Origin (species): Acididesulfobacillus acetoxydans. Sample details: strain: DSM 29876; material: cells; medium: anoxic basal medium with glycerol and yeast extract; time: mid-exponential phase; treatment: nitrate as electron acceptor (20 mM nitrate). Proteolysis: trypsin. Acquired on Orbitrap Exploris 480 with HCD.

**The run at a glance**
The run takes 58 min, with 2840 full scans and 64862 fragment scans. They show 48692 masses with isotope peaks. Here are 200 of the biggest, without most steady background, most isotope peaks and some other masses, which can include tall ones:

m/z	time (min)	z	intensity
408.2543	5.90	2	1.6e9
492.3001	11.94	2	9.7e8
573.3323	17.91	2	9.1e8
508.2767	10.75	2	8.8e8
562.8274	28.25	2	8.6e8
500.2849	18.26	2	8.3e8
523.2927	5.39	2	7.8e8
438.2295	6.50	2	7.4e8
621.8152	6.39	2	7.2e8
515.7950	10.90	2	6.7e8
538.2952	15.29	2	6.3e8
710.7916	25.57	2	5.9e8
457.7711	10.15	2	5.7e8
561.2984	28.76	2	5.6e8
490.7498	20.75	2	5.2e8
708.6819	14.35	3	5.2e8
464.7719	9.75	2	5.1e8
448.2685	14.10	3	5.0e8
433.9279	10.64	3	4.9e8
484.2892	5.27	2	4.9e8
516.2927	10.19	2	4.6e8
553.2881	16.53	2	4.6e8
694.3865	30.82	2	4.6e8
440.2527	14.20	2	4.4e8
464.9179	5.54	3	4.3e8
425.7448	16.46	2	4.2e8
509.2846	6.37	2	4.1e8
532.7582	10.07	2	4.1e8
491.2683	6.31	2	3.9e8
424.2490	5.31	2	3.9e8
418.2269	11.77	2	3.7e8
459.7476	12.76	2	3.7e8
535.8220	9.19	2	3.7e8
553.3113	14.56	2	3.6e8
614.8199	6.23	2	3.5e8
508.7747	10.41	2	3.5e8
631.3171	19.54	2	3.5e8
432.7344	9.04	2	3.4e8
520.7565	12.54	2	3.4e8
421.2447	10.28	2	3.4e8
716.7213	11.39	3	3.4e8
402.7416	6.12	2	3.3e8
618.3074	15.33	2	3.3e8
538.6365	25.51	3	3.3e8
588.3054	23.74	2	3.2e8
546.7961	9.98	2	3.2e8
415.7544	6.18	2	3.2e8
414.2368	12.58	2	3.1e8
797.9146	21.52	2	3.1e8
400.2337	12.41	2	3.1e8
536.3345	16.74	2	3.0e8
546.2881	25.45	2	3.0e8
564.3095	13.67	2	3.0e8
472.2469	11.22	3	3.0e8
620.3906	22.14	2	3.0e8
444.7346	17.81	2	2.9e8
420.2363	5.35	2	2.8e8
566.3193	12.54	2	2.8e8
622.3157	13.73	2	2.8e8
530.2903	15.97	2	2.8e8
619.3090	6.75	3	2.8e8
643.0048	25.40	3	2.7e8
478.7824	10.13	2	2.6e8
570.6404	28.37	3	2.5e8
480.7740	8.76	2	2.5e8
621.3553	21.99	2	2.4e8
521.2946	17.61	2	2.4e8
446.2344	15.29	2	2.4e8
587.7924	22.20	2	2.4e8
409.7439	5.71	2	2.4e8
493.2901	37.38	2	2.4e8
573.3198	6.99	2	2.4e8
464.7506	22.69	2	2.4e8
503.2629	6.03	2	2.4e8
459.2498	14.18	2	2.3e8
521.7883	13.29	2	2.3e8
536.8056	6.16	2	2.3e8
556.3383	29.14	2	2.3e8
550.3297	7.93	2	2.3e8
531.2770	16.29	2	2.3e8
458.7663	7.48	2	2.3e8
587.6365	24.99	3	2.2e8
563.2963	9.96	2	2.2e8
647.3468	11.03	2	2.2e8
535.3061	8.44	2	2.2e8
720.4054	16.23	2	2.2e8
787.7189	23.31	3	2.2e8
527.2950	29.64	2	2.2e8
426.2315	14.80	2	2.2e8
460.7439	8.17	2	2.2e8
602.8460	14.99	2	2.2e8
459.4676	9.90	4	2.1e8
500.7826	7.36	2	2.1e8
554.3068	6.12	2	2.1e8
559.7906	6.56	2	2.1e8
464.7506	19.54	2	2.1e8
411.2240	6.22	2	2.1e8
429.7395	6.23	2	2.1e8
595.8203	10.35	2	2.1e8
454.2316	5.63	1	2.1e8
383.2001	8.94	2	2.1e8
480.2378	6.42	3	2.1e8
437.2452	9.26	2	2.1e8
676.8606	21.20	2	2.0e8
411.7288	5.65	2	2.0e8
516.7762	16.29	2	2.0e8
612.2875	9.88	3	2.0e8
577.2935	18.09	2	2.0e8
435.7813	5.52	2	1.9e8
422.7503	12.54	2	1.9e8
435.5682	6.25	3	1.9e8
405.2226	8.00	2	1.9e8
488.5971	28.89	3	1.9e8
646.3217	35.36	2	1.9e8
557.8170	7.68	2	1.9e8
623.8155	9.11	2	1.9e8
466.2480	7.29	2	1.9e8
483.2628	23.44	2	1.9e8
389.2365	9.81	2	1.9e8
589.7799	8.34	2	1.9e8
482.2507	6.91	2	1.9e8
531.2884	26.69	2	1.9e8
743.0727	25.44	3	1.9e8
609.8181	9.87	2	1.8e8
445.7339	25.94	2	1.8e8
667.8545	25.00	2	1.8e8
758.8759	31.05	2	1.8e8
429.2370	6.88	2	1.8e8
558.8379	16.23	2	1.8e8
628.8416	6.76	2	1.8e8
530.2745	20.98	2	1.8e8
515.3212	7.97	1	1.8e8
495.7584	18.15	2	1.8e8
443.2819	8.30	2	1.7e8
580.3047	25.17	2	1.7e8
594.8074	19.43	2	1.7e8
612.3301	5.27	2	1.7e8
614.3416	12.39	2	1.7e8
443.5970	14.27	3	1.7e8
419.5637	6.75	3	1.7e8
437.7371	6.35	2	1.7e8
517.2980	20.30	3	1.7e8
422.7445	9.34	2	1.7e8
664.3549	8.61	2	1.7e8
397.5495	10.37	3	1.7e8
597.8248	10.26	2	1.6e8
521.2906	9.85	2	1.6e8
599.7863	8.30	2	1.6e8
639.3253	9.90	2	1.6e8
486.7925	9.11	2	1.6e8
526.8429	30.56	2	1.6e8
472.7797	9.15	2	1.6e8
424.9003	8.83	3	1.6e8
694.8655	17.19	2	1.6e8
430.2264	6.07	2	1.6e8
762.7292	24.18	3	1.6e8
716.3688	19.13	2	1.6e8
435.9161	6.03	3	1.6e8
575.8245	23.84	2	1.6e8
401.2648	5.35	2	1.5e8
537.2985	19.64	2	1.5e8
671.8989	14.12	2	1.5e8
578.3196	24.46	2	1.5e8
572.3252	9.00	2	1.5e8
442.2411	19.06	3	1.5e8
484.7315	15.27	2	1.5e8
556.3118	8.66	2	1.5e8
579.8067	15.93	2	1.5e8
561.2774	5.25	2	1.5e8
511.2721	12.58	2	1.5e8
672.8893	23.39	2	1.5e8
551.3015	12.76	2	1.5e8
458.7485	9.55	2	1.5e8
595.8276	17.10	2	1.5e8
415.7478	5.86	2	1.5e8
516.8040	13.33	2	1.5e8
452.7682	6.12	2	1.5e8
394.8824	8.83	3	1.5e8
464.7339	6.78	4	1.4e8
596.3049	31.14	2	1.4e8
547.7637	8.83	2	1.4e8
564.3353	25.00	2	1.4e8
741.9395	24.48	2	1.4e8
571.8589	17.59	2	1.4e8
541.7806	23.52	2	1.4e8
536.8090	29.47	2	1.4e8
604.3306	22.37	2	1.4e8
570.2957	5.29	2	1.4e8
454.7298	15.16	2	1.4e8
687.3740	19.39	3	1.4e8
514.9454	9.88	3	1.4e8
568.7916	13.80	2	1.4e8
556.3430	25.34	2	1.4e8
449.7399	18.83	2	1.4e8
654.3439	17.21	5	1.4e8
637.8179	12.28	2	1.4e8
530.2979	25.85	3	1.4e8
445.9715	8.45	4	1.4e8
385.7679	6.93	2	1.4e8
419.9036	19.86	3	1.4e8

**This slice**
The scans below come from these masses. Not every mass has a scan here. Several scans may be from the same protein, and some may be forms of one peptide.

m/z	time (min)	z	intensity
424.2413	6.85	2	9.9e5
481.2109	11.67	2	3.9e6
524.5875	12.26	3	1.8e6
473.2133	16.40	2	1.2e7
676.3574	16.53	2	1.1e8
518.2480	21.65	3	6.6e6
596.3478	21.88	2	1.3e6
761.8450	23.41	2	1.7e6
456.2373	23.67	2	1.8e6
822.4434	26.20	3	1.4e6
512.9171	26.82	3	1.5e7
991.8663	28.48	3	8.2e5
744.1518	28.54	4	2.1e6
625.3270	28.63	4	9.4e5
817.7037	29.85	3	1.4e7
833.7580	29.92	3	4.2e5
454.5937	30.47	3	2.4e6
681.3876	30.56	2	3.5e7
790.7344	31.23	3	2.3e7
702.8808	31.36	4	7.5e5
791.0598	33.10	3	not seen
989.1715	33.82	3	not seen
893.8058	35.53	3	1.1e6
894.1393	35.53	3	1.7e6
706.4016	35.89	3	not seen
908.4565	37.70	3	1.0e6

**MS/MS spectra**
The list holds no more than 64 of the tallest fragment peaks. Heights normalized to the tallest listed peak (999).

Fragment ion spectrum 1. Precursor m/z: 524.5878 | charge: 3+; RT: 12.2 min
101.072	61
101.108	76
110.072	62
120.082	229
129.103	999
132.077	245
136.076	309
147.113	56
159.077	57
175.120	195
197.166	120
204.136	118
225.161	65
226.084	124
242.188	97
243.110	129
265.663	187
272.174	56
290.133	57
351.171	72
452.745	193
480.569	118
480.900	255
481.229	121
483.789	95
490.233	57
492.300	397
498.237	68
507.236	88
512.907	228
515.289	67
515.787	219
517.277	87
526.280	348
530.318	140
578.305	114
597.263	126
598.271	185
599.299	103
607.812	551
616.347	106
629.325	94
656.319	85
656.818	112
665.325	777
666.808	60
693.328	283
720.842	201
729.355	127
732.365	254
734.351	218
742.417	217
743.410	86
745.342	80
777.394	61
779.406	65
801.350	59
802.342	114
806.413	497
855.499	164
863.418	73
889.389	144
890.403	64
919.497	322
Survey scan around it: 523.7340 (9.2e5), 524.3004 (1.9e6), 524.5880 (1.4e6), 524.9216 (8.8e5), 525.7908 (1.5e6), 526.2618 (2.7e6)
Annotated peaks:
- 101.072: Imm-Q
- 101.108: Imm-K
- 120.082: Imm-F
- 136.076: Imm-Y
- 175.120: y1
- 226.084: b2-NH3
- 243.110: b2
- 265.663: y5 2+
- 452.745: y8 2+
- 517.277: y9-H2O 2+
- 526.280: y9 2+
- 530.318: y5
- 599.299: y10-NH3 2+
- 607.812: y10 2+
- 656.319: y11-H2O 2+
- 656.818: y11-NH3 2+
- 665.325: y11 2+
- 720.842: y12-NH3 2+
- 729.355: y12 2+
Potential peptides:
1. NQDYFMKDAAGRR (0.99)
Probably co-isolated: KLIDNLM[Oxidation]GK (2+), giving y1 147.113, y2 204.136, b2 242.188, y3 351.171, y6 693.328, y7 806.413, y8 919.497

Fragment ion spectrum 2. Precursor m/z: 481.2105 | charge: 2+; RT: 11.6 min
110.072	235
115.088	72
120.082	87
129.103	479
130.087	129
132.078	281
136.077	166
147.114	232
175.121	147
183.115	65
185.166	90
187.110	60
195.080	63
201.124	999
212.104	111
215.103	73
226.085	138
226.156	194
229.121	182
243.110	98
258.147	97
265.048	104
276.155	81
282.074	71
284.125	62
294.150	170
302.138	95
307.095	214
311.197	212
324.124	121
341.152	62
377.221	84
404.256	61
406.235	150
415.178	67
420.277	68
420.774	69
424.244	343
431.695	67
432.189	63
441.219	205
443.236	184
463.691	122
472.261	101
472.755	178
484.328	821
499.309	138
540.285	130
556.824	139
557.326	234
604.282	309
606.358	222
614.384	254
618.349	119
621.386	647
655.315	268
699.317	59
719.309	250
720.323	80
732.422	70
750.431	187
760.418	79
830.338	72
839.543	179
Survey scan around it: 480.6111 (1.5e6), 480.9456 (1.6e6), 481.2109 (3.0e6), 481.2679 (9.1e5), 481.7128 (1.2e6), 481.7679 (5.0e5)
Annotated peaks:
- 120.082: Imm-F
- 129.103: y1-H2O
- 130.087: y1-NH3
- 136.077: Imm-Y
- 147.114: y1
- 226.085: b2-NH3
- 243.110: b2
- 294.150: y2
- 377.221: y3-CH4SO
- 441.219: y3
- 540.285: y4-CH4SO
- 604.282: y4
- 655.315: y5-CH4SO
- 719.309: y5
- 830.338: y6-NH3
Potential peptides:
1. NQDYFM[Oxidation]K (0.99)

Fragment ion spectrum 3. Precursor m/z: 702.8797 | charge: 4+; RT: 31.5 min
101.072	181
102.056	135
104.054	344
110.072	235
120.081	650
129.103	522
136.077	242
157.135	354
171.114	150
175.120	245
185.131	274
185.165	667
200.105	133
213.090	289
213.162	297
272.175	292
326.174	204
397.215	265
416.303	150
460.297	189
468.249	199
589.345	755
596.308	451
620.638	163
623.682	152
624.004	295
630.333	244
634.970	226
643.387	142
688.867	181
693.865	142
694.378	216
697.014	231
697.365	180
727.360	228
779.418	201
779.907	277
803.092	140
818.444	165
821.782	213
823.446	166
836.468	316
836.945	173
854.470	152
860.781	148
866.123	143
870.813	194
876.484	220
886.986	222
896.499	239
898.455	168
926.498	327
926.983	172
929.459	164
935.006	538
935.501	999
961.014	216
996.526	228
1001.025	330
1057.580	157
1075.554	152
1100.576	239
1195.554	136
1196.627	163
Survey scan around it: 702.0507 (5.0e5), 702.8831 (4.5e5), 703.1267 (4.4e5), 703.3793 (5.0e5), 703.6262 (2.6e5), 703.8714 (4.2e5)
Annotated peaks:
- 101.072: Imm-Q
- 102.056: Imm-E
- 104.054: Imm-M
- 120.081: Imm-F
- 129.103: y1-H2O
- 136.077: Imm-Y
- 185.165: a2
- 213.162: b2
- 326.174: IPD internal
- 397.215: PDLA internal
- 416.303: y3
- 468.249: PDLAA internal
- 596.308: PDLAAQ internal
- 624.004: y16 3+
- 779.907: y13 2+
- 866.123: y23 3+
- 926.498: y16-H2O 2+
- 926.983: b18 2+
- 935.501: y16 2+
- 1001.025: y17 2+
- 1057.580: y8
- 1100.576: y19 2+
Potential peptides:
1. VIPDLAAQMPTISNN[Deamidated]GKTYTFELRK (0.65)
2. VIPDLAAQMPTISN[Deamidated]NGKTYTFELRK (0.10)
3. another sequence or form (0.25)
Same sequence; the site is what is uncertain.

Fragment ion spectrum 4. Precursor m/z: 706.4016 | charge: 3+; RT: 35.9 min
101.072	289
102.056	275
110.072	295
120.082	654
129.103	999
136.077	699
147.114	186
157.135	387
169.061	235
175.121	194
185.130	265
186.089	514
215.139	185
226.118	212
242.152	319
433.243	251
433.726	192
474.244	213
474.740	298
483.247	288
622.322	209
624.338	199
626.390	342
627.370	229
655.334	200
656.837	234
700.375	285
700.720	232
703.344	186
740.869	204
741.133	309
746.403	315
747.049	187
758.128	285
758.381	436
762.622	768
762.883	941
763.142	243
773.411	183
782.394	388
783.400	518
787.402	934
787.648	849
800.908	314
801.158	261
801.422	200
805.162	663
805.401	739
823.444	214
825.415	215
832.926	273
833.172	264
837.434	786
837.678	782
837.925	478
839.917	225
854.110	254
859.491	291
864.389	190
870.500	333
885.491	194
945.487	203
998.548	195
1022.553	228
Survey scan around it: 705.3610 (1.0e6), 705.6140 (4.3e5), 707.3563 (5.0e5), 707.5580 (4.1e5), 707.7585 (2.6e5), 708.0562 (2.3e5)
Annotated peaks:
- 101.072: Imm-Q
- 120.082: Imm-F
- 129.103: y1-H2O
- 136.077: Imm-Y
- 147.114: y1
- 433.243: y4
- 624.338: y11 2+
- 626.390: b6
- 700.720: p-NH3 3+
- 746.403: y7
- 859.491: y8
- 870.500: b8
- 1022.553: y9
Potential peptides:
1. VKLDAVPFPQYLDVVTQGK (0.90)

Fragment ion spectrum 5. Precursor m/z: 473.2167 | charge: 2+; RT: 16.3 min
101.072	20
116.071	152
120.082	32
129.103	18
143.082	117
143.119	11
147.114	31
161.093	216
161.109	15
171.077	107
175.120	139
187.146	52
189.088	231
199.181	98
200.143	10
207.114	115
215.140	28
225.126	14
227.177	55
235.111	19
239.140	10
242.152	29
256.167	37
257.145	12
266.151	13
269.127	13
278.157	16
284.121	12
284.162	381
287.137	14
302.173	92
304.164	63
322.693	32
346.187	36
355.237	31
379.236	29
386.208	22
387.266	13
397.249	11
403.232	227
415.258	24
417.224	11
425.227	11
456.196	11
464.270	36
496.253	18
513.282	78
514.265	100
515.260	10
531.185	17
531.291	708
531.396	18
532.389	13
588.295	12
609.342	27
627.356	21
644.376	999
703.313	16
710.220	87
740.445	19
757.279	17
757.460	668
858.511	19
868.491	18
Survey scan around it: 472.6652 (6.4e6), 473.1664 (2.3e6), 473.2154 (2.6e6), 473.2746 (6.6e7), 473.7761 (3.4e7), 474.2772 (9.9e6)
Against scan 2, the neutral mass is about 15.99 Da lighter. Recurring here: that scan's y1. Moved by the same mass: that scan's y2 to 278.157, y3 to 425.227, y4 to 588.295, y5 to 703.313.
Annotated peaks:
- 101.072: Imm-Q
- 120.082: Imm-F
- 129.103: y1-H2O
- 147.114: y1
- 278.157: y2
- 425.227: y3
- 588.295: y4
- 703.313: y5
Potential peptides:
1. NQDYFMK (0.90)
Probably co-isolated: STLLQVER (2+), giving y1 175.120, b2 189.088, b3 302.173, y2 304.164, y3 403.232, b4 415.258, y7 858.511

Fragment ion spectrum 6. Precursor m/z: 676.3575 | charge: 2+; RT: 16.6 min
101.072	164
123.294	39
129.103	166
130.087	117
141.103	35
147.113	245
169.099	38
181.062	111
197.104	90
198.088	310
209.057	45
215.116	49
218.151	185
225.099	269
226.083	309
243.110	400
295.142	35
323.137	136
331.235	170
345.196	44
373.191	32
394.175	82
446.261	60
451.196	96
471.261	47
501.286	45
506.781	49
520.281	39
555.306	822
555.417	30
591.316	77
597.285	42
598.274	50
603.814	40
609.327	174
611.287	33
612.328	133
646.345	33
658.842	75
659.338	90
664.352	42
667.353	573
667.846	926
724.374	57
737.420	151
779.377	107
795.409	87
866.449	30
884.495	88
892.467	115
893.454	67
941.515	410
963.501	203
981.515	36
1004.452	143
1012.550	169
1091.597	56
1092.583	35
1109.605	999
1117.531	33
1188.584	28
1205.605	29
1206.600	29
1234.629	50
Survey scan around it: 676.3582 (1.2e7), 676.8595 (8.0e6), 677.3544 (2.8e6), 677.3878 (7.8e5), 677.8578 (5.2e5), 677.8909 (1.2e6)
Annotated peaks:
- 101.072: a1
- 129.103: y1-H2O
- 130.087: y1-NH3
- 141.103: PA-CO internal
- 147.113: y1
- 169.099: PA internal
- 215.116: a2
- 218.151: y2
- 225.099: b2-H2O
- 226.083: b2-NH3
- 243.110: b2
- 323.137: b3-NH3
- 331.235: y3
- 373.191: PAGF internal
- 394.175: b4-NH3
- 446.261: y4
- 451.196: b5-NH3
- 471.261: y8 2+
- 501.286: PAGFK internal
- 506.781: y9 2+
- 520.281: KYDL internal
- 555.306: y10 2+
- 591.316: y5-H2O
- 597.285: b6-H2O
- 603.814: y11-NH3 2+
- 609.327: y5
- 612.328: y11 2+
- 664.352: PAGFKY internal
- 667.353: p-H2O 2+
- 667.846: p-NH3 2+
- 737.420: y6
- 884.495: y7
- 941.515: y8
- 1004.452: b9-NH3
- 1012.550: y9
- 1091.597: y10-H2O
- 1092.583: y10-NH3
- 1109.605: y10
- 1117.531: b10-NH3
- 1188.584: b11-NH3
- 1205.605: b11
- 1206.600: b11 isotope
Potential peptides:
1. QNPAGFKYDLAK (0.99)

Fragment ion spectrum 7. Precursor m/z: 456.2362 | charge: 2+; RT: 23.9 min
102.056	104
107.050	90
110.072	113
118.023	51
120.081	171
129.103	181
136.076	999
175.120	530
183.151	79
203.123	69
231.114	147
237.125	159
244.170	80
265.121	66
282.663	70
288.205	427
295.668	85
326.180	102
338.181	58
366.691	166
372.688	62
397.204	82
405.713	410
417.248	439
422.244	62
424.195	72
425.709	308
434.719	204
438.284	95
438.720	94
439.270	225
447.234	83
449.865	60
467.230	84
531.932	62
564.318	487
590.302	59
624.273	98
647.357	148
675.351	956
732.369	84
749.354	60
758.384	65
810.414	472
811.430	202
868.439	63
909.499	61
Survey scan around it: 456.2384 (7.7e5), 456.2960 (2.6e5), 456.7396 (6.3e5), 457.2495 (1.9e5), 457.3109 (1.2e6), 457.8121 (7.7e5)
Annotated peaks:
- 102.056: Imm-E
- 120.081: Imm-F
- 136.076: Imm-Y
- 175.120: y1
- 231.114: T[Dehydrated]F internal
- 237.125: a2
- 265.121: b2
- 282.663: y4 2+
- 288.205: y2
- 397.204: y6-NH3 2+
- 405.713: y6 2+
- 417.248: y3
- 447.234: p-H2O 2+
- 564.318: y4
- 624.273: b5
- 647.357: y5
- 810.414: y6
Potential peptides:
1. TYT[Dehydrated]FELR (0.90)

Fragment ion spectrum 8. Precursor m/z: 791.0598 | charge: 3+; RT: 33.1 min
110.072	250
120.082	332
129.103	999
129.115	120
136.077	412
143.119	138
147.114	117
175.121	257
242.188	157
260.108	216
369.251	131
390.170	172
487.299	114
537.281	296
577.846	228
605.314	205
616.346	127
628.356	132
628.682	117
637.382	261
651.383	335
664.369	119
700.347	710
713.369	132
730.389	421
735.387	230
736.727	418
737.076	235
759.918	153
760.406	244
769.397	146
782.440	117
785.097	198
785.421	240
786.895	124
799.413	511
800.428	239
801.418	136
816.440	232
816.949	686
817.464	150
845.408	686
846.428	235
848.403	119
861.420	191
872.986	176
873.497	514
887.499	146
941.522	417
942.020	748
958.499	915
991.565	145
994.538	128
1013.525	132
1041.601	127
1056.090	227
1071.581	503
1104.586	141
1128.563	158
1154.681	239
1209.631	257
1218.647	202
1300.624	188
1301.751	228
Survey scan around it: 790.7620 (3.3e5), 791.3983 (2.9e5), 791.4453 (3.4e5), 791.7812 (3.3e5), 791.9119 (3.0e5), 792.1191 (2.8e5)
Annotated peaks:
- 120.082: Imm-F
- 129.115: Imm-R
- 136.077: Imm-Y
- 143.119: a2
- 175.121: y1
- 537.281: y4
- 700.347: y5
- 786.895: b15 2+
- 799.413: y6
- 861.420: b8
- 1013.525: y8
- 1300.624: y11
Potential peptides:
1. GIKFQN[Deamidated]GDPLTADDVVYTFNR (0.80)
2. GIKFQ[Deamidated]NGDPLTADDVVYTFNR (0.10)
Same sequence; the site is what is uncertain.

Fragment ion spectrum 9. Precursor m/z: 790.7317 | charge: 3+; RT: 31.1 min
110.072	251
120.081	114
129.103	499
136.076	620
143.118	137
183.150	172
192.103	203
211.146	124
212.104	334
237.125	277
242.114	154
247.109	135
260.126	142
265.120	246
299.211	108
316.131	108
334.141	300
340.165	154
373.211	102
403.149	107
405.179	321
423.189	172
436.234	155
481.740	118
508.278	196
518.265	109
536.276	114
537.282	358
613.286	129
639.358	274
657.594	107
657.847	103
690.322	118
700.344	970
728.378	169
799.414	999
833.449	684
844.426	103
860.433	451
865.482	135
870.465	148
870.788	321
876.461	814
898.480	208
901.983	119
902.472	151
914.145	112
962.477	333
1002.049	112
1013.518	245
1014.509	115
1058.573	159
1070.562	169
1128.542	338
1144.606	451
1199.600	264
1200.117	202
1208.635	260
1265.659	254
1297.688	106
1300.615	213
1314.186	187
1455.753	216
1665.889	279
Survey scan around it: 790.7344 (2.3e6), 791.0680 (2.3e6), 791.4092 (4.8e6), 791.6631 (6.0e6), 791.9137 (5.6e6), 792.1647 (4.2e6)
Annotated peaks:
- 120.081: Imm-F
- 136.076: Imm-Y
- 143.118: a2
- 299.211: b3
- 373.211: b7 2+
- 403.149: TADD internal
- 436.234: y3
- 537.282: y4
- 613.286: PLTADD internal
- 700.344: y5
- 728.378: b7-NH3
- 799.414: y6
- 860.433: b8
- 898.480: y7
- 1013.518: y8
- 1070.562: b10
- 1128.542: y9
- 1300.615: y11
Potential peptides:
1. GIKFQNGDPLTADDVVYTFNR (0.99)
Probably co-isolated: YTSALPNQGDLSLHPIGTGPFMFKEWKK (4+), giving b2 265.120, b4 423.189, b5 536.276, y10 1297.688, y12 1455.753, y14 1665.889

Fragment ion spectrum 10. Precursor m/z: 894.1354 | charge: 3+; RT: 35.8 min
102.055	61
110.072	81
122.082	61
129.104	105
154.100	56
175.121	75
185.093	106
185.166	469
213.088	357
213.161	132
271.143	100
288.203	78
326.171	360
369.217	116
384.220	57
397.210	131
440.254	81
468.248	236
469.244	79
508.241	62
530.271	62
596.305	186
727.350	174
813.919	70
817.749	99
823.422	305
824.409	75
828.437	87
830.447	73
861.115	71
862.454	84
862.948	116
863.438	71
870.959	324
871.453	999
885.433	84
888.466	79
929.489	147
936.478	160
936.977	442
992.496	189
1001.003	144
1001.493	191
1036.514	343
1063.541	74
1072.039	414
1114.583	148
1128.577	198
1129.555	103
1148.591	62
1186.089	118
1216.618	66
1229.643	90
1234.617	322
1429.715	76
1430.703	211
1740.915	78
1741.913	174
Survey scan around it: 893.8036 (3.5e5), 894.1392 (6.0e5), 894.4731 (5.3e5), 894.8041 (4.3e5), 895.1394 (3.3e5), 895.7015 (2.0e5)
Annotated peaks:
- 102.055: Imm-E
- 175.121: y1
- 185.093: PD-CO internal
- 185.166: a2
- 213.088: PD internal
- 213.161: b2
- 271.143: AAQ internal
- 288.203: y2
- 326.171: IPD internal
- 397.210: PDLA internal
- 468.248: PDLAA internal
- 596.305: PDLAAQ internal
- 813.919: y14-H2O 2+
- 823.422: y22 3+
- 828.437: y6
- 861.115: y23 3+
- 862.454: y15-H2O 2+
- 862.948: y15-NH3 2+
- 871.453: y15 2+
- 888.466: p-NH3 3+
- 929.489: y7
- 936.977: y16 2+
- 992.496: y17-NH3 2+
- 1001.003: y17 2+
- 1036.514: y18 2+
- 1063.541: y19-NH3 2+
- 1072.039: y19 2+
- 1114.583: y9
- 1128.577: y20 2+
- 1186.089: y21 2+
- 1229.643: y10
- 1234.617: y22 2+
- 1430.703: y12
- 1741.913: y15
Potential peptides:
1. VIPDLAAQMPTISNN[Deamidated]GKTYTFELR (0.95)

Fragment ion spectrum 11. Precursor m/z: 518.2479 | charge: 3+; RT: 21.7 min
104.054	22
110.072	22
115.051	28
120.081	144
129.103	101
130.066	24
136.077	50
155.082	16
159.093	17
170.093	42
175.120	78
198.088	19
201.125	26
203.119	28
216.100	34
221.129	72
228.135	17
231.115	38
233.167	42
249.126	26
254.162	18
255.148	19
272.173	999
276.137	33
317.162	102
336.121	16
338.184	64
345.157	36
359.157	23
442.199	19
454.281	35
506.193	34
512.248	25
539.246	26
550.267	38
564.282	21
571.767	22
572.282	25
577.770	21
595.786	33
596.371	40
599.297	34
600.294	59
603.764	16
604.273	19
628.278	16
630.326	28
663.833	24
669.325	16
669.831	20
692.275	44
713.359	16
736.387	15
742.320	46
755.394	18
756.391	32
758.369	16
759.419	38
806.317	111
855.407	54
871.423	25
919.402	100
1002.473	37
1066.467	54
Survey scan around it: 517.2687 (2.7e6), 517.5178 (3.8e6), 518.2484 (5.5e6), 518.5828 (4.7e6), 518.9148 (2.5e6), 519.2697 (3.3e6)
Annotated peaks:
- 104.054: Imm-M
- 115.051: b2
- 120.081: Imm-F
- 159.093: Imm-W
- 175.120: y1
- 198.088: b3-H2O
- 216.100: b3
- 221.129: TF-CO internal
- 228.135: IN internal
- 231.115: TF-H2O internal
- 249.126: TF internal
- 254.162: y2-H2O
- 255.148: y2-NH3
- 272.173: y2
- 276.137: M[Oxidation]K internal
- 345.157: b4-H2O
- 359.157: KDD internal
- 506.193: M[Oxidation]KDD internal
- 512.248: p-H2O 3+
- 539.246: y8 2+
- 572.282: b6-H2O
- 595.786: y9 2+
- 630.326: y5
- 669.325: y10 2+
- 669.831: y10 2+ isotope
- 713.359: y6-CH4SO
- 758.369: b7-H2O
Potential peptides:
1. GGTFINWM[Oxidation]KDDPR (0.99)

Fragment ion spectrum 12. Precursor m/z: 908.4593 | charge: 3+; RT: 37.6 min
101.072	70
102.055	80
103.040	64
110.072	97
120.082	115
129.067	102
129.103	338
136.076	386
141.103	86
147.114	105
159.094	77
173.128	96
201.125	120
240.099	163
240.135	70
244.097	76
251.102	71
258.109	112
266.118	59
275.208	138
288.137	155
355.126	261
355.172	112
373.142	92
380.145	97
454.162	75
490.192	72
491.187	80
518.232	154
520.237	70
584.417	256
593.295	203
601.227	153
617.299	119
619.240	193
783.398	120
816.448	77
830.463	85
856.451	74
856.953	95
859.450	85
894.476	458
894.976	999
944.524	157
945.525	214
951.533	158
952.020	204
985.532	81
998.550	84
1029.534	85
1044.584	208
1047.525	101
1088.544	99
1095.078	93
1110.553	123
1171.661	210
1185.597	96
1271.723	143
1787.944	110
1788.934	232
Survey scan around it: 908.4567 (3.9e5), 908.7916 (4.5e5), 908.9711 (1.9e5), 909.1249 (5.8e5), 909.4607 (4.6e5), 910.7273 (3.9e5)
Annotated peaks:
- 101.072: Imm-Q
- 102.055: a1
- 129.103: y1-H2O
- 136.076: Imm-Y
- 147.114: y1
- 159.094: Imm-W
- 240.099: b2-H2O
- 240.135: PAA internal
- 258.109: b2
- 275.208: y2
- 355.126: b3-H2O
- 373.142: b3
- 380.145: DYT internal
- 584.417: y5
- 617.299: PAADYV internal
- 619.240: b5-H2O
- 894.476: y16 2+
- 944.524: y8
- 1171.661: y10
- 1787.944: y16
- 1788.934: y16 isotope
Potential peptides:
1. EQDYTWIPAADYVQVMNDPVLKK (0.90)

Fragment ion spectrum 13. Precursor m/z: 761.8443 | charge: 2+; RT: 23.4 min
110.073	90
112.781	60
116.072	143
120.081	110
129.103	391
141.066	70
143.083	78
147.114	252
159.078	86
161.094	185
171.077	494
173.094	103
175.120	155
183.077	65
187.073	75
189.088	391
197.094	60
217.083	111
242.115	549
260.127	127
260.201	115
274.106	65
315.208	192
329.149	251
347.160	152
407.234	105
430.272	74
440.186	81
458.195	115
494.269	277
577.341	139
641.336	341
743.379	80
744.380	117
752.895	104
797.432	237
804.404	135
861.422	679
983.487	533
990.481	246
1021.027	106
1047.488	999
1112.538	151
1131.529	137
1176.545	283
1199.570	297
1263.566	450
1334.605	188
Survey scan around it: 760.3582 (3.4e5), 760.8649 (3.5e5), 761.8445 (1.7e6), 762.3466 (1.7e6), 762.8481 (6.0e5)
Annotated peaks:
- 120.081: Imm-F
- 129.103: y1-H2O
- 141.066: AS-H2O internal
- 147.114: y1
- 159.078: AS internal
- 161.094: a2
- 171.077: b2-H2O
- 173.094: TA internal
- 187.073: EG internal
- 189.088: b2
- 217.083: SE internal
- 242.115: b3-H2O
- 260.127: b3
- 260.201: y2
- 274.106: SEG internal
- 329.149: b4-H2O
- 347.160: b4
- 407.234: y3
- 430.272: y4-CH4SO
- 458.195: b5-H2O
- 494.269: y4
- 577.341: y5-CH4SO
- 641.336: y5
- 797.432: y7-CH4SO
- 804.404: y6
- 861.422: y7
- 983.487: y9-CH4SO
- 990.481: y8
- 1047.488: y9
- 1112.538: y10-CH4SO
- 1176.545: y10
- 1199.570: y11-CH4SO
- 1263.566: y11
- 1334.605: y12
Potential peptides:
1. STASEGEGYFSM[Oxidation]IK (0.99)

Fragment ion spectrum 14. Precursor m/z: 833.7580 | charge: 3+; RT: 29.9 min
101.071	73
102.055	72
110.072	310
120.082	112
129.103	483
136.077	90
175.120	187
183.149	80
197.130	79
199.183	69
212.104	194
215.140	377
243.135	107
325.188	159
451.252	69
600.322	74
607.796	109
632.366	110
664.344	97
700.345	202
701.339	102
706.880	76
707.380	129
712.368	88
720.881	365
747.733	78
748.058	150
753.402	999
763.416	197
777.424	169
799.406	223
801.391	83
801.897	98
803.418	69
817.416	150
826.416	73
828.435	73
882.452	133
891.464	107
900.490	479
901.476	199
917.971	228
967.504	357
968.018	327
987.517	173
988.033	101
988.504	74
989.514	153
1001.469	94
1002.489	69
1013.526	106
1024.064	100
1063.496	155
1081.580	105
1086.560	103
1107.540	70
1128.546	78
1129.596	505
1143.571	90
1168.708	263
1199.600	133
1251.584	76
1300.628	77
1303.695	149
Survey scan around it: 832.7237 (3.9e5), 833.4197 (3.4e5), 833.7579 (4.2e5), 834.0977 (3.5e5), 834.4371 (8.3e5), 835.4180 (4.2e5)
Relative to scan 9, this peptide measures about 129.08 Da heavier. Recurring here: that scan's y5, y6, y9 and y11. Shifted by that mass: scan 9's b8 to 989.514 (b9 here).
Annotated peaks:
- 101.071: Imm-Q
- 120.082: Imm-F
- 136.077: Imm-Y
- 175.120: y1
- 600.322: b11 2+
- 700.345: y5
- 799.406: y6
- 801.391: b15 2+
- 801.897: b15 2+ isotope
- 891.464: b17-H2O 2+
- 989.514: b9
- 1086.560: b10
- 1128.546: y9
- 1300.628: y11
Potential peptides:
1. KGIKFQN[Deamidated]GDPLTADDVVYTFNR (0.80)
2. KGIKFQ[Deamidated]NGDPLTADDVVYTFNR (0.10)
Same sequence; the site is what is uncertain.

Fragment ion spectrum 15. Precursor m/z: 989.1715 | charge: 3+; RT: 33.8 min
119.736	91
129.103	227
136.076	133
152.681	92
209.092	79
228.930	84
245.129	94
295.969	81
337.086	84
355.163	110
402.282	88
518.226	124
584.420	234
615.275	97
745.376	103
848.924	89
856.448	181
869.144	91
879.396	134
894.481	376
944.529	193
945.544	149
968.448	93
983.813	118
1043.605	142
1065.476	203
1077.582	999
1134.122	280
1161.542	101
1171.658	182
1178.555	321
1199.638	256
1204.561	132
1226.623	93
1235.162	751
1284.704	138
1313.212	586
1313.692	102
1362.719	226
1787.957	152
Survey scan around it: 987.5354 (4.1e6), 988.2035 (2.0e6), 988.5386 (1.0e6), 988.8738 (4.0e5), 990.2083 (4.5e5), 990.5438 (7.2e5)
Against scan 12, this peptide measures about 242.14 Da heavier. Recurring here: scan 12's y5, y8, y10, y16 and y16 2+. Moved by the same mass: that scan's b3 to 615.275 (b5 here).
Annotated peaks:
- 129.103: y1-H2O
- 136.076: Imm-Y
- 355.163: b3-NH3
- 518.226: PAADY internal
- 584.420: y5
- 615.275: b5
- 879.396: b7
- 894.481: y16 2+
- 944.529: y8
- 1043.605: y9
- 1065.476: b8
- 1161.542: b9-NH3
- 1171.658: y10
- 1178.555: b9
- 1787.957: y16
Potential peptides:
1. NKEQDYTWIPAADYVQVMNDPVLKK (0.90)

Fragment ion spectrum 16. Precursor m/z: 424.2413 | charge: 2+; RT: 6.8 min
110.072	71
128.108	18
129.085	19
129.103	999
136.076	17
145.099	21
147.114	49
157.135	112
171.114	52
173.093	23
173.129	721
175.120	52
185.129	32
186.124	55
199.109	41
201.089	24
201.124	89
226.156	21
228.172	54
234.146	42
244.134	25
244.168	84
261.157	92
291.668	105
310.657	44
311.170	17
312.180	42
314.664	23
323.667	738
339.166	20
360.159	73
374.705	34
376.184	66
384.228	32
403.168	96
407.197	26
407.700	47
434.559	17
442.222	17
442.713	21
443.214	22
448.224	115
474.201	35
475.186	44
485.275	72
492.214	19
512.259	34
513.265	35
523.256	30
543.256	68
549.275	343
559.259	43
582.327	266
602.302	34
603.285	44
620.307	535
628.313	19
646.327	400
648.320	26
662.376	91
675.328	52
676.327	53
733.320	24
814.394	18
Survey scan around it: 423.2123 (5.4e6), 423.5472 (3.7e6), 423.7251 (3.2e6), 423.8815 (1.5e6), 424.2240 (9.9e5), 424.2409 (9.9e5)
Annotated peaks:
- 129.103: y1-H2O
- 147.114: y1
- 228.172: b2
- 261.157: y2
- 310.657: y5 2+
- 374.705: y6 2+
- 376.184: y3
- 523.256: y4
- 602.302: y5-H2O
- 603.285: y5-NH3
- 620.307: y5
Potential peptides:
1. VKPFDNK (0.90)

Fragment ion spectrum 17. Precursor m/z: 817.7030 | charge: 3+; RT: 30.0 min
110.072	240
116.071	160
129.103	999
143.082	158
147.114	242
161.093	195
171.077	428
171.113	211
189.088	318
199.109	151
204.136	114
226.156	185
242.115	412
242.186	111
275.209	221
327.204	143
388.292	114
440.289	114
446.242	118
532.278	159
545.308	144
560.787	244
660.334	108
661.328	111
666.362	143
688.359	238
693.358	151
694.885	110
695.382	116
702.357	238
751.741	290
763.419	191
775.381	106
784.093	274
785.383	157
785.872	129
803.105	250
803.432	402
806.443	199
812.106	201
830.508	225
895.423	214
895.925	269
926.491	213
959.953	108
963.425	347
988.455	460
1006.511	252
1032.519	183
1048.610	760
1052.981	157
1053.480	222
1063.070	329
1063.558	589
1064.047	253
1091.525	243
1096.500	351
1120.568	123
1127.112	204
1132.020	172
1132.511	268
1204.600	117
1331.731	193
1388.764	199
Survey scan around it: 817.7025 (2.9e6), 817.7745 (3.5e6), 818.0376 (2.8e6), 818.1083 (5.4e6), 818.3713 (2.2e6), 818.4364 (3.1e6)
Annotated peaks:
- 129.103: y1-H2O
- 147.114: y1
- 161.093: a2
- 171.077: b2-H2O
- 189.088: b2
- 204.136: y2
- 242.115: b3-H2O
- 446.242: y4
- 545.308: y5
- 660.334: y6
- 785.383: y14 2+
- 895.423: y16 2+
- 895.925: y16 2+ isotope
- 959.953: y17 2+
- 963.425: y9
- 988.455: y18 2+
- 1052.981: y19 2+
- 1053.480: y19 2+ isotope
- 1091.525: y10
- 1096.500: y20 2+
- 1132.020: y21 2+
- 1204.600: y11
Potential peptides:
1. STASEGEGYFSMIKGMDDVNQGK (0.99)
Probably co-isolated: TPKLDELEHGPWPSFVTEIKK (3+), giving b2 199.109, y2 275.209, b3 327.204, y3 388.292, b4 440.289, b8 926.491, y9 1048.610, b10 1120.568, y12 1388.764

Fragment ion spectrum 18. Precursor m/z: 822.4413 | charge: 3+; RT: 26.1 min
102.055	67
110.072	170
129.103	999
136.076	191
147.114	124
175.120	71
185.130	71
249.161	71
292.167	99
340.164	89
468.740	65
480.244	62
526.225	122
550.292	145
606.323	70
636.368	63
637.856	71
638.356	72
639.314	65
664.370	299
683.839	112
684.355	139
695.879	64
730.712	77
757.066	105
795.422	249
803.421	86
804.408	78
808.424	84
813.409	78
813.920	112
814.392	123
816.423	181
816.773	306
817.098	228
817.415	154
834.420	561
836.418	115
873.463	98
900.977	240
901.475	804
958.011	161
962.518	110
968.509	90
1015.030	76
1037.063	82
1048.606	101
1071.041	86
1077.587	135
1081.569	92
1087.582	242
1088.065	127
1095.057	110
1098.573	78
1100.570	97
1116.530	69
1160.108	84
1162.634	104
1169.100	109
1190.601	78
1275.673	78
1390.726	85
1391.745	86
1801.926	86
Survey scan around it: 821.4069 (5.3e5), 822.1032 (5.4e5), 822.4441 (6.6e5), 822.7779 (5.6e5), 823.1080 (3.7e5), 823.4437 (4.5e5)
Annotated peaks:
- 129.103: y1-H2O
- 136.076: Imm-Y
- 147.114: y1
- 185.130: AL internal
- 292.167: b2
- 480.244: b4
- 606.323: y6
- 638.356: y12 2+
- 664.370: b6
- 695.879: y13 2+
- 795.422: y15 2+
- 816.423: b15 2+
- 834.420: y8
- 901.475: y17 2+
- 958.011: y18 2+
- 962.518: y9
- 1087.582: y21 2+
- 1160.108: b22 2+
- 1162.634: y11
- 1169.100: y22 2+
- 1390.726: y13
- 1801.926: y17
Potential peptides:
1. KYTSALPN[Deamidated]QADLSLKPMGTGPFK (0.80)
2. KYTSALPNQ[Deamidated]ADLSLKPMGTGPFK (0.05)
Same sequence; the site is what is uncertain.

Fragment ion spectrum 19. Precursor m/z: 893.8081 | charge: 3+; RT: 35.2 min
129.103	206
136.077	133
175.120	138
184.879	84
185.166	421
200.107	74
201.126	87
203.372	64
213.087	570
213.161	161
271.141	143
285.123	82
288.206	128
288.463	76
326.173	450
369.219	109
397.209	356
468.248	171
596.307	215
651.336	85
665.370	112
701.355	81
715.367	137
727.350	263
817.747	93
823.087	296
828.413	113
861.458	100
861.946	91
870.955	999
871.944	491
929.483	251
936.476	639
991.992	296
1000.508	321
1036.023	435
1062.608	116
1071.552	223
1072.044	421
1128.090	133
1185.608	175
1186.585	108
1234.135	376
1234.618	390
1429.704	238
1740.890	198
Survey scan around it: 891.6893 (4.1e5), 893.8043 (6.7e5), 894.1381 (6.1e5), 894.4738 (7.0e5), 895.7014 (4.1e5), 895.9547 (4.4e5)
Against scan 10, the neutral mass is about 0.98 Da lighter. Recurring here: that scan's b2, y1, y2 and y7. Shifted by that mass, divided by the ion's charge: that scan's y12 to 1429.704, y15 2+ to 870.955, y16 2+ to 936.476, y17 2+ to 1000.508, y18 2+ to 1036.023.
Annotated peaks:
- 136.077: Imm-Y
- 175.120: y1
- 185.166: a2
- 201.126: IS internal
- 213.087: PD internal
- 213.161: b2
- 271.141: AAQ internal
- 288.206: y2
- 326.173: IPD internal
- 397.209: PDLA internal
- 468.248: PDLAA internal
- 596.307: PDLAAQ internal
- 665.370: y5
- 715.367: y12 2+
- 823.087: y22 3+
- 861.946: y15-H2O 2+
- 870.955: y15 2+
- 929.483: y7
- 936.476: y16 2+
- 991.992: y17-NH3 2+
- 1000.508: y17 2+
- 1036.023: y18 2+
- 1071.552: y19 2+
- 1128.090: y20 2+
- 1185.608: y21 2+
- 1234.135: y22 2+
- 1429.704: y12
- 1740.890: y15
Potential peptides:
1. VIPDLAAQMPTISNNGKTYTFELR (0.99)

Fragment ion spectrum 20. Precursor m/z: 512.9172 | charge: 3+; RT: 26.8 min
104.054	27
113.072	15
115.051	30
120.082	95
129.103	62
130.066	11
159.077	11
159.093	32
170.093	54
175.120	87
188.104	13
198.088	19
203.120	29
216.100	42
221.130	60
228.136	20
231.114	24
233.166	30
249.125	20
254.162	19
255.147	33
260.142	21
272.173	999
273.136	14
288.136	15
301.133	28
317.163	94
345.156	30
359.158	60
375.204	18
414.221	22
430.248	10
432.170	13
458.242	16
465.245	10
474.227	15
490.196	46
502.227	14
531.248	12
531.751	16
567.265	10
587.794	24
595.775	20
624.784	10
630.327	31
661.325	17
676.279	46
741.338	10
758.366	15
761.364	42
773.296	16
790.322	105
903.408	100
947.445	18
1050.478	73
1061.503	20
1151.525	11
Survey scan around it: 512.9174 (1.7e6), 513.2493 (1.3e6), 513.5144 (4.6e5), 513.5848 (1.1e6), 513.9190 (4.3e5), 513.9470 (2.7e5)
Against scan 11, this peptide measures about 15.99 Da lighter. Recurring here: that scan's b2, b3, y1, y2 and y5. Shifted by that mass, divided by the ion's charge: scan 11's y8 2+ to 531.248, y9 2+ to 587.794, y10 2+ to 661.325.
Annotated peaks:
- 104.054: Imm-M
- 115.051: b2
- 120.082: Imm-F
- 159.077: GT internal
- 159.093: Imm-W
- 175.120: y1
- 188.104: a3
- 198.088: b3-H2O
- 216.100: b3
- 221.130: TF-CO internal
- 228.136: IN internal
- 231.114: TF-H2O internal
- 249.125: TF internal
- 254.162: y2-H2O
- 255.147: y2-NH3
- 260.142: MK internal
- 272.173: y2
- 273.136: NW-CO internal
- 301.133: NW internal
- 345.156: b4-H2O
- 359.158: KDD internal
- 375.204: FIN internal
- 432.170: NWM internal
- 458.242: b5-H2O
- 474.227: y7 2+
- 490.196: MKDD internal
- 502.227: y4
- 531.248: y8 2+
- 531.751: y8 2+ isotope
- 567.265: b10-NH3 2+
- 587.794: y9 2+
- 630.327: y5
- 661.325: y10 2+
- 758.366: b7-H2O
- 761.364: y6
- 947.445: y7
Potential peptides:
1. GGTFINWMKDDPR (0.99)

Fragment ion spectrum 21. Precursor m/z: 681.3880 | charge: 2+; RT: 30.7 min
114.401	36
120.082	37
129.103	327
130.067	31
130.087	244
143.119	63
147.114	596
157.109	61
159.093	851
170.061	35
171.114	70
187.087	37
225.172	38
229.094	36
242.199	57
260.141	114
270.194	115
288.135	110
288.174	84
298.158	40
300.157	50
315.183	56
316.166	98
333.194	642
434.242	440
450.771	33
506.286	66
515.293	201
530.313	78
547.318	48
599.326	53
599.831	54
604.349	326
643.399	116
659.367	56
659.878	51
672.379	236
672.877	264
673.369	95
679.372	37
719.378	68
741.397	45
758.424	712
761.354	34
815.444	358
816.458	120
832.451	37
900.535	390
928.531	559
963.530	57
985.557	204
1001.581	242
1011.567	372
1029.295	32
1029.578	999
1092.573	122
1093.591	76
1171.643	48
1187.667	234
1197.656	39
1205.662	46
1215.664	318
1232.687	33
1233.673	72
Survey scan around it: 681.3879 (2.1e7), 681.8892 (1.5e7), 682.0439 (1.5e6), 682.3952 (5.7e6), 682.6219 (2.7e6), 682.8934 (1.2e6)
Annotated peaks:
- 129.103: y1-H2O
- 130.087: y1-NH3
- 143.119: GI-CO internal
- 147.114: y1
- 159.093: Imm-W
- 171.114: GI internal
- 242.199: a2
- 260.141: TW-CO internal
- 270.194: b2
- 288.135: TW internal
- 315.183: y2-H2O
- 316.166: y2-NH3
- 333.194: y2
- 434.242: y3
- 506.286: b9-H2O 2+
- 515.293: b9 2+
- 530.313: b4
- 599.326: b10-H2O 2+
- 599.831: b10-H2O 2+ isotope
- 604.349: y5
- 643.399: b5
- 672.379: p-H2O 2+
- 672.877: p-NH3 2+
- 719.378: y6
- 741.397: b6-NH3
- 758.424: b6
- 815.444: b7
- 900.535: a8
- 928.531: b8
- 1001.581: a9
- 1011.567: b9-H2O
- 1029.578: b9
- 1092.573: y9
- 1187.667: a10
- 1197.656: b10-H2O
- 1205.662: y10
- 1215.664: b10
Potential peptides:
1. RLPYLDGITWK (0.99)

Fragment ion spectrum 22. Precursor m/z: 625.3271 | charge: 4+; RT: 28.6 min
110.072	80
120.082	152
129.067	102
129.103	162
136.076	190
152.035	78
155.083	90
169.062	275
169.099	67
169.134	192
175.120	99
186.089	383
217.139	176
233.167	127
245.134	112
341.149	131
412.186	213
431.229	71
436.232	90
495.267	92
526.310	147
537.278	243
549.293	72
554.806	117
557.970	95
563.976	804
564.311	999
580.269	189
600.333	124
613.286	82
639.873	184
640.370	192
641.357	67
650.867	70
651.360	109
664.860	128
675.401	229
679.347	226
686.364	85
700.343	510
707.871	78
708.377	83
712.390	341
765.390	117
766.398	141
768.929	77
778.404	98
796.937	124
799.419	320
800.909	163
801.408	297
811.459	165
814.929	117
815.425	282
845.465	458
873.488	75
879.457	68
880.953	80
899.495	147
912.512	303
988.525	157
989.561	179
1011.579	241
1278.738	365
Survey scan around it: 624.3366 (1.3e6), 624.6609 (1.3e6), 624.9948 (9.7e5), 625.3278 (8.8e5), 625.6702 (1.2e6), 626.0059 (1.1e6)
Against scan 9, the neutral mass is about 128.11 Da heavier. The peaks in common include that scan's y3, y4, y5 and y6. Shifted by that mass: scan 9's b8 to 988.525 (b9 here).
Annotated peaks:
- 120.082: Imm-F
- 136.076: Imm-Y
- 169.099: b2-NH3
- 175.120: y1
- 436.232: y3
- 537.278: y4
- 641.357: b12-H2O 2+
- 700.343: y5
- 799.419: y6
- 800.909: b15 2+
- 801.408: b15 2+ isotope
- 873.488: b8
- 988.525: b9
Potential peptides:
1. KGIKFQNGDPLTADDVVYTFNR (0.90)

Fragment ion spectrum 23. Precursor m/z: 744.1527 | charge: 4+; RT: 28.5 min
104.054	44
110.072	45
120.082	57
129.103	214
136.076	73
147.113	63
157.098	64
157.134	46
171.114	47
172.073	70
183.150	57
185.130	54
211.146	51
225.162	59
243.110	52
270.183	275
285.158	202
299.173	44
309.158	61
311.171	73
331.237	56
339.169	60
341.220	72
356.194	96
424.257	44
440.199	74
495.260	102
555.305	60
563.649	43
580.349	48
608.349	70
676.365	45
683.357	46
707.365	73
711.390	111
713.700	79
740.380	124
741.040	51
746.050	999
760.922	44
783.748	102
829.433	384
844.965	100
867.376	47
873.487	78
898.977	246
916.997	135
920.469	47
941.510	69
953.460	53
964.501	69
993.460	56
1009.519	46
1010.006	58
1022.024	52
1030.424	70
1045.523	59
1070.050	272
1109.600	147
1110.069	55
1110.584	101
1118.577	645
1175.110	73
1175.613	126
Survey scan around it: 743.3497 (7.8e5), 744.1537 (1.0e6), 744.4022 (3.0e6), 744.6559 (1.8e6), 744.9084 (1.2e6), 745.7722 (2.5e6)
Compared with scan 6, this peptide measures about 1621.88 Da heavier. Recurring here: scan 6's y1, y3, y8, y10 and y10 2+.
Annotated peaks:
- 104.054: Imm-M
- 120.082: Imm-F
- 129.103: a2
- 136.076: Imm-Y
- 147.113: y1
- 157.098: b2
- 157.134: IA-CO internal
- 171.114: GI internal
- 172.073: NG internal
- 183.150: LP-CO internal
- 185.130: IA internal
- 211.146: LP internal
- 243.110: QN internal
- 270.183: b3
- 285.158: NGI internal
- 299.173: IAN internal
- 309.158: PPN internal
- 331.237: y3
- 341.220: b4
- 356.194: IANG internal
- 440.199: PPNM internal
- 495.260: b6-NH3
- 555.305: y10 2+
- 608.349: b7-NH3
- 676.365: y12 2+
- 713.700: y19 3+
- 746.050: y20 3+
- 783.748: y21 3+
- 898.977: y16 2+
- 941.510: y8
- 964.501: y17 2+
- 1070.050: y19 2+
- 1109.600: y10
- 1110.069: b22-H2O 2+
- 1110.584: b22-NH3 2+
- 1118.577: y20 2+
- 1175.110: y21 2+
- 1175.613: y21 2+ isotope
Potential peptides:
1. GVIANGILPPNMPGYKQNPAGFKYDLAK (0.90)

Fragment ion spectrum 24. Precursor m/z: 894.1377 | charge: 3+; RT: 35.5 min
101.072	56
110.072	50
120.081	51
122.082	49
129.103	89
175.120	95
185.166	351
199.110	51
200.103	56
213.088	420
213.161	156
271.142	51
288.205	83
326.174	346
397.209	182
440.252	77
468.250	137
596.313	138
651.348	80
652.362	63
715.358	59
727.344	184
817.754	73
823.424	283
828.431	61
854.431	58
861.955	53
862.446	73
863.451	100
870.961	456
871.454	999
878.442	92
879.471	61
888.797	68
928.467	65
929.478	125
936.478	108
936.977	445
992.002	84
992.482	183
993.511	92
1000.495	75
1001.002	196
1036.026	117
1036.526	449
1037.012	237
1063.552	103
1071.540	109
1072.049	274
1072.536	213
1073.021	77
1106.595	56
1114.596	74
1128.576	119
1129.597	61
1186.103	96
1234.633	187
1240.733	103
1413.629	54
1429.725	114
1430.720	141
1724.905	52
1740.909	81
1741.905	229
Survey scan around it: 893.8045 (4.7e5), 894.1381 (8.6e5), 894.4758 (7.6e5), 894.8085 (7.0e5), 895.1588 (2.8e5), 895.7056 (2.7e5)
Same precursor as scan 10 and at about the same time. A modification may sit on another residue here, which would move the fragments between the two sites. Recurring here: that scan's y7, y9, y17 2+, y18 2+, y19 2+, y20 2+, y21 2+ and y22 2+.
Annotated peaks:
- 120.081: Imm-F
- 175.120: y1
- 185.166: a2
- 213.161: b2
- 288.205: y2
- 326.174: IPD internal
- 397.209: PDLA internal
- 468.250: PDLAA internal
- 715.358: y12 2+
- 828.431: y6
- 861.955: y15-H2O 2+
- 862.446: y15-NH3 2+
- 870.961: y15 2+
- 929.478: y7
- 936.478: y16 2+
- 992.002: y17-H2O 2+
- 992.482: y17-NH3 2+
- 1001.002: y17 2+
- 1036.526: y18 2+
- 1072.049: y19 2+
- 1114.596: y9
- 1128.576: y20 2+
- 1186.103: y21 2+
- 1234.633: y22 2+
- 1429.725: y12
- 1430.720: y12 isotope
- 1740.909: y15
Potential peptides:
1. VIPDLAAQ[Deamidated]MPTISNNGKTYTFELR (0.55)
2. VIPDLAAQMPTISNN[Deamidated]GKTYTFELR (0.35)
Same sequence; the site is what is uncertain.

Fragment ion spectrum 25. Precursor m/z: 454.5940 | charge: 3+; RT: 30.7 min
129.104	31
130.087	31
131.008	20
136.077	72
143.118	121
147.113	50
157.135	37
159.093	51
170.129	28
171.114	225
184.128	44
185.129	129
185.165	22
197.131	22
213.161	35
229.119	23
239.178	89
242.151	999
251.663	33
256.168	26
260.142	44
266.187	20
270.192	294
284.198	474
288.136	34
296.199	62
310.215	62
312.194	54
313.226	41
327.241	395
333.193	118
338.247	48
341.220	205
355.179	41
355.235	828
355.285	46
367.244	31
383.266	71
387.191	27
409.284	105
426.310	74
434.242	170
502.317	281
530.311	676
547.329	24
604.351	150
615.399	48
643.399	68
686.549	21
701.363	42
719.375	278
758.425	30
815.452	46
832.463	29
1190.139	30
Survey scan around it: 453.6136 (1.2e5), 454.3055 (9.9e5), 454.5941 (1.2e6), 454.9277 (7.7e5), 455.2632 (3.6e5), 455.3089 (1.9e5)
Same neutral mass as scan 21, in a different charge state and at about the same time. Shared peaks include that scan's b5, b6, b7, y1, y2, y3, y5 and y6.
Annotated peaks:
- 129.104: y1-H2O
- 130.087: y1-NH3
- 136.077: Imm-Y
- 147.113: y1
- 159.093: Imm-W
- 184.128: b3 2+
- 270.192: b2
- 333.193: y2
- 367.244: b3
- 387.191: DGIT internal
- 434.242: y3
- 502.317: a4
- 530.311: b4
- 547.329: y4
- 604.351: y5
- 615.399: a5
- 643.399: b5
- 701.363: y6-H2O
- 719.375: y6
- 758.425: b6
- 815.452: b7
- 832.463: y7
Potential peptides:
1. RLPYLDGITWK (0.99)

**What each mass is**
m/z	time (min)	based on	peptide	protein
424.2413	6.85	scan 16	VKPFDNK	Heme-binding protein A (A0A8S0W1P5)
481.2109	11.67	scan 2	NQDYFM[Oxidation]K	Heme-binding protein A (A0A8S0W1P5)
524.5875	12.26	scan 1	NQDYFMKDAAGRR	Heme-binding protein A (A0A8S0W1P5)
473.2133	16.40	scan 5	NQDYFMK	Heme-binding protein A (A0A8S0W1P5)
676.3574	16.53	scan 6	QNPAGFKYDLAK	Heme-binding protein A (A0A8S0W1P5)
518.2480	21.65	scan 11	GGTFINWM[Oxidation]KDDPR	Heme-binding protein A (A0A8S0W1P5)
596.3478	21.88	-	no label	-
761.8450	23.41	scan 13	STASEGEGYFSM[Oxidation]IK	Heme-binding protein A (A0A8S0W1P5)
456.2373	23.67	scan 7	TYT[Dehydrated]FELR	Heme-binding protein A (A0A8S0W1P5)
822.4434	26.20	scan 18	KYTSALPN[Deamidated]QADLSLKPMGTGPFK (site uncertain)	Heme-binding protein A (A0A8S0W1P5)
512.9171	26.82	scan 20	GGTFINWMKDDPR	Heme-binding protein A (A0A8S0W1P5)
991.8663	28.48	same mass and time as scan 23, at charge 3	GVIANGILPPNMPGYKQNPAGFKYDLAK	Heme-binding protein A (A0A8S0W1P5)
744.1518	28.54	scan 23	GVIANGILPPNMPGYKQNPAGFKYDLAK	Heme-binding protein A (A0A8S0W1P5)
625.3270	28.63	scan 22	KGIKFQNGDPLTADDVVYTFNR	Heme-binding protein A (A0A8S0W1P5)
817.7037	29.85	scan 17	STASEGEGYFSMIKGMDDVNQGK	Heme-binding protein A (A0A8S0W1P5)
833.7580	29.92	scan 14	KGIKFQN[Deamidated]GDPLTADDVVYTFNR (site uncertain)	Heme-binding protein A (A0A8S0W1P5)
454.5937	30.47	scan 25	RLPYLDGITWK	Heme-binding protein A (A0A8S0W1P5)
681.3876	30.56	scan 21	RLPYLDGITWK	Heme-binding protein A (A0A8S0W1P5)
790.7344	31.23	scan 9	GIKFQNGDPLTADDVVYTFNR	Heme-binding protein A (A0A8S0W1P5)
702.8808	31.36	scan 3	VIPDLAAQMPTISNN[Deamidated]GKTYTFELRK (uncertain)	Heme-binding protein A (A0A8S0W1P5), if the peptide is right
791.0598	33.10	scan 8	GIKFQN[Deamidated]GDPLTADDVVYTFNR (site uncertain)	Heme-binding protein A (A0A8S0W1P5)
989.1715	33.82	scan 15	NKEQDYTWIPAADYVQVMNDPVLKK	Heme-binding protein A (A0A8S0W1P5)
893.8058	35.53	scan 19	VIPDLAAQMPTISNNGKTYTFELR	Heme-binding protein A (A0A8S0W1P5)
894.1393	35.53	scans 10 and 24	VIPDLAAQMPTISNN[Deamidated]GKTYTFELR	Heme-binding protein A (A0A8S0W1P5)
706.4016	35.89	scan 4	VKLDAVPFPQYLDVVTQGK	Heme-binding protein A (A0A8S0W1P5)
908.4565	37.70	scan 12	EQDYTWIPAADYVQVMNDPVLKK	Heme-binding protein A (A0A8S0W1P5)

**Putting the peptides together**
- Scans 1, 2, 4, 5, 6, 7, 8, 9, 10, 11, 12, 13, 14, 15, 16, 17, 18, 19, 20, 21, 22, 23, 24 and 25: 17 peptides of Heme-binding protein A (DEACI_0294, A0A8S0W1P5). These scans cover residues 61-73, 106-151, 156-178, 219-241, 256-278, 292-316, 335-341, 364-391 and 437-455 of its 574 residues. Scan 3 may belong here too.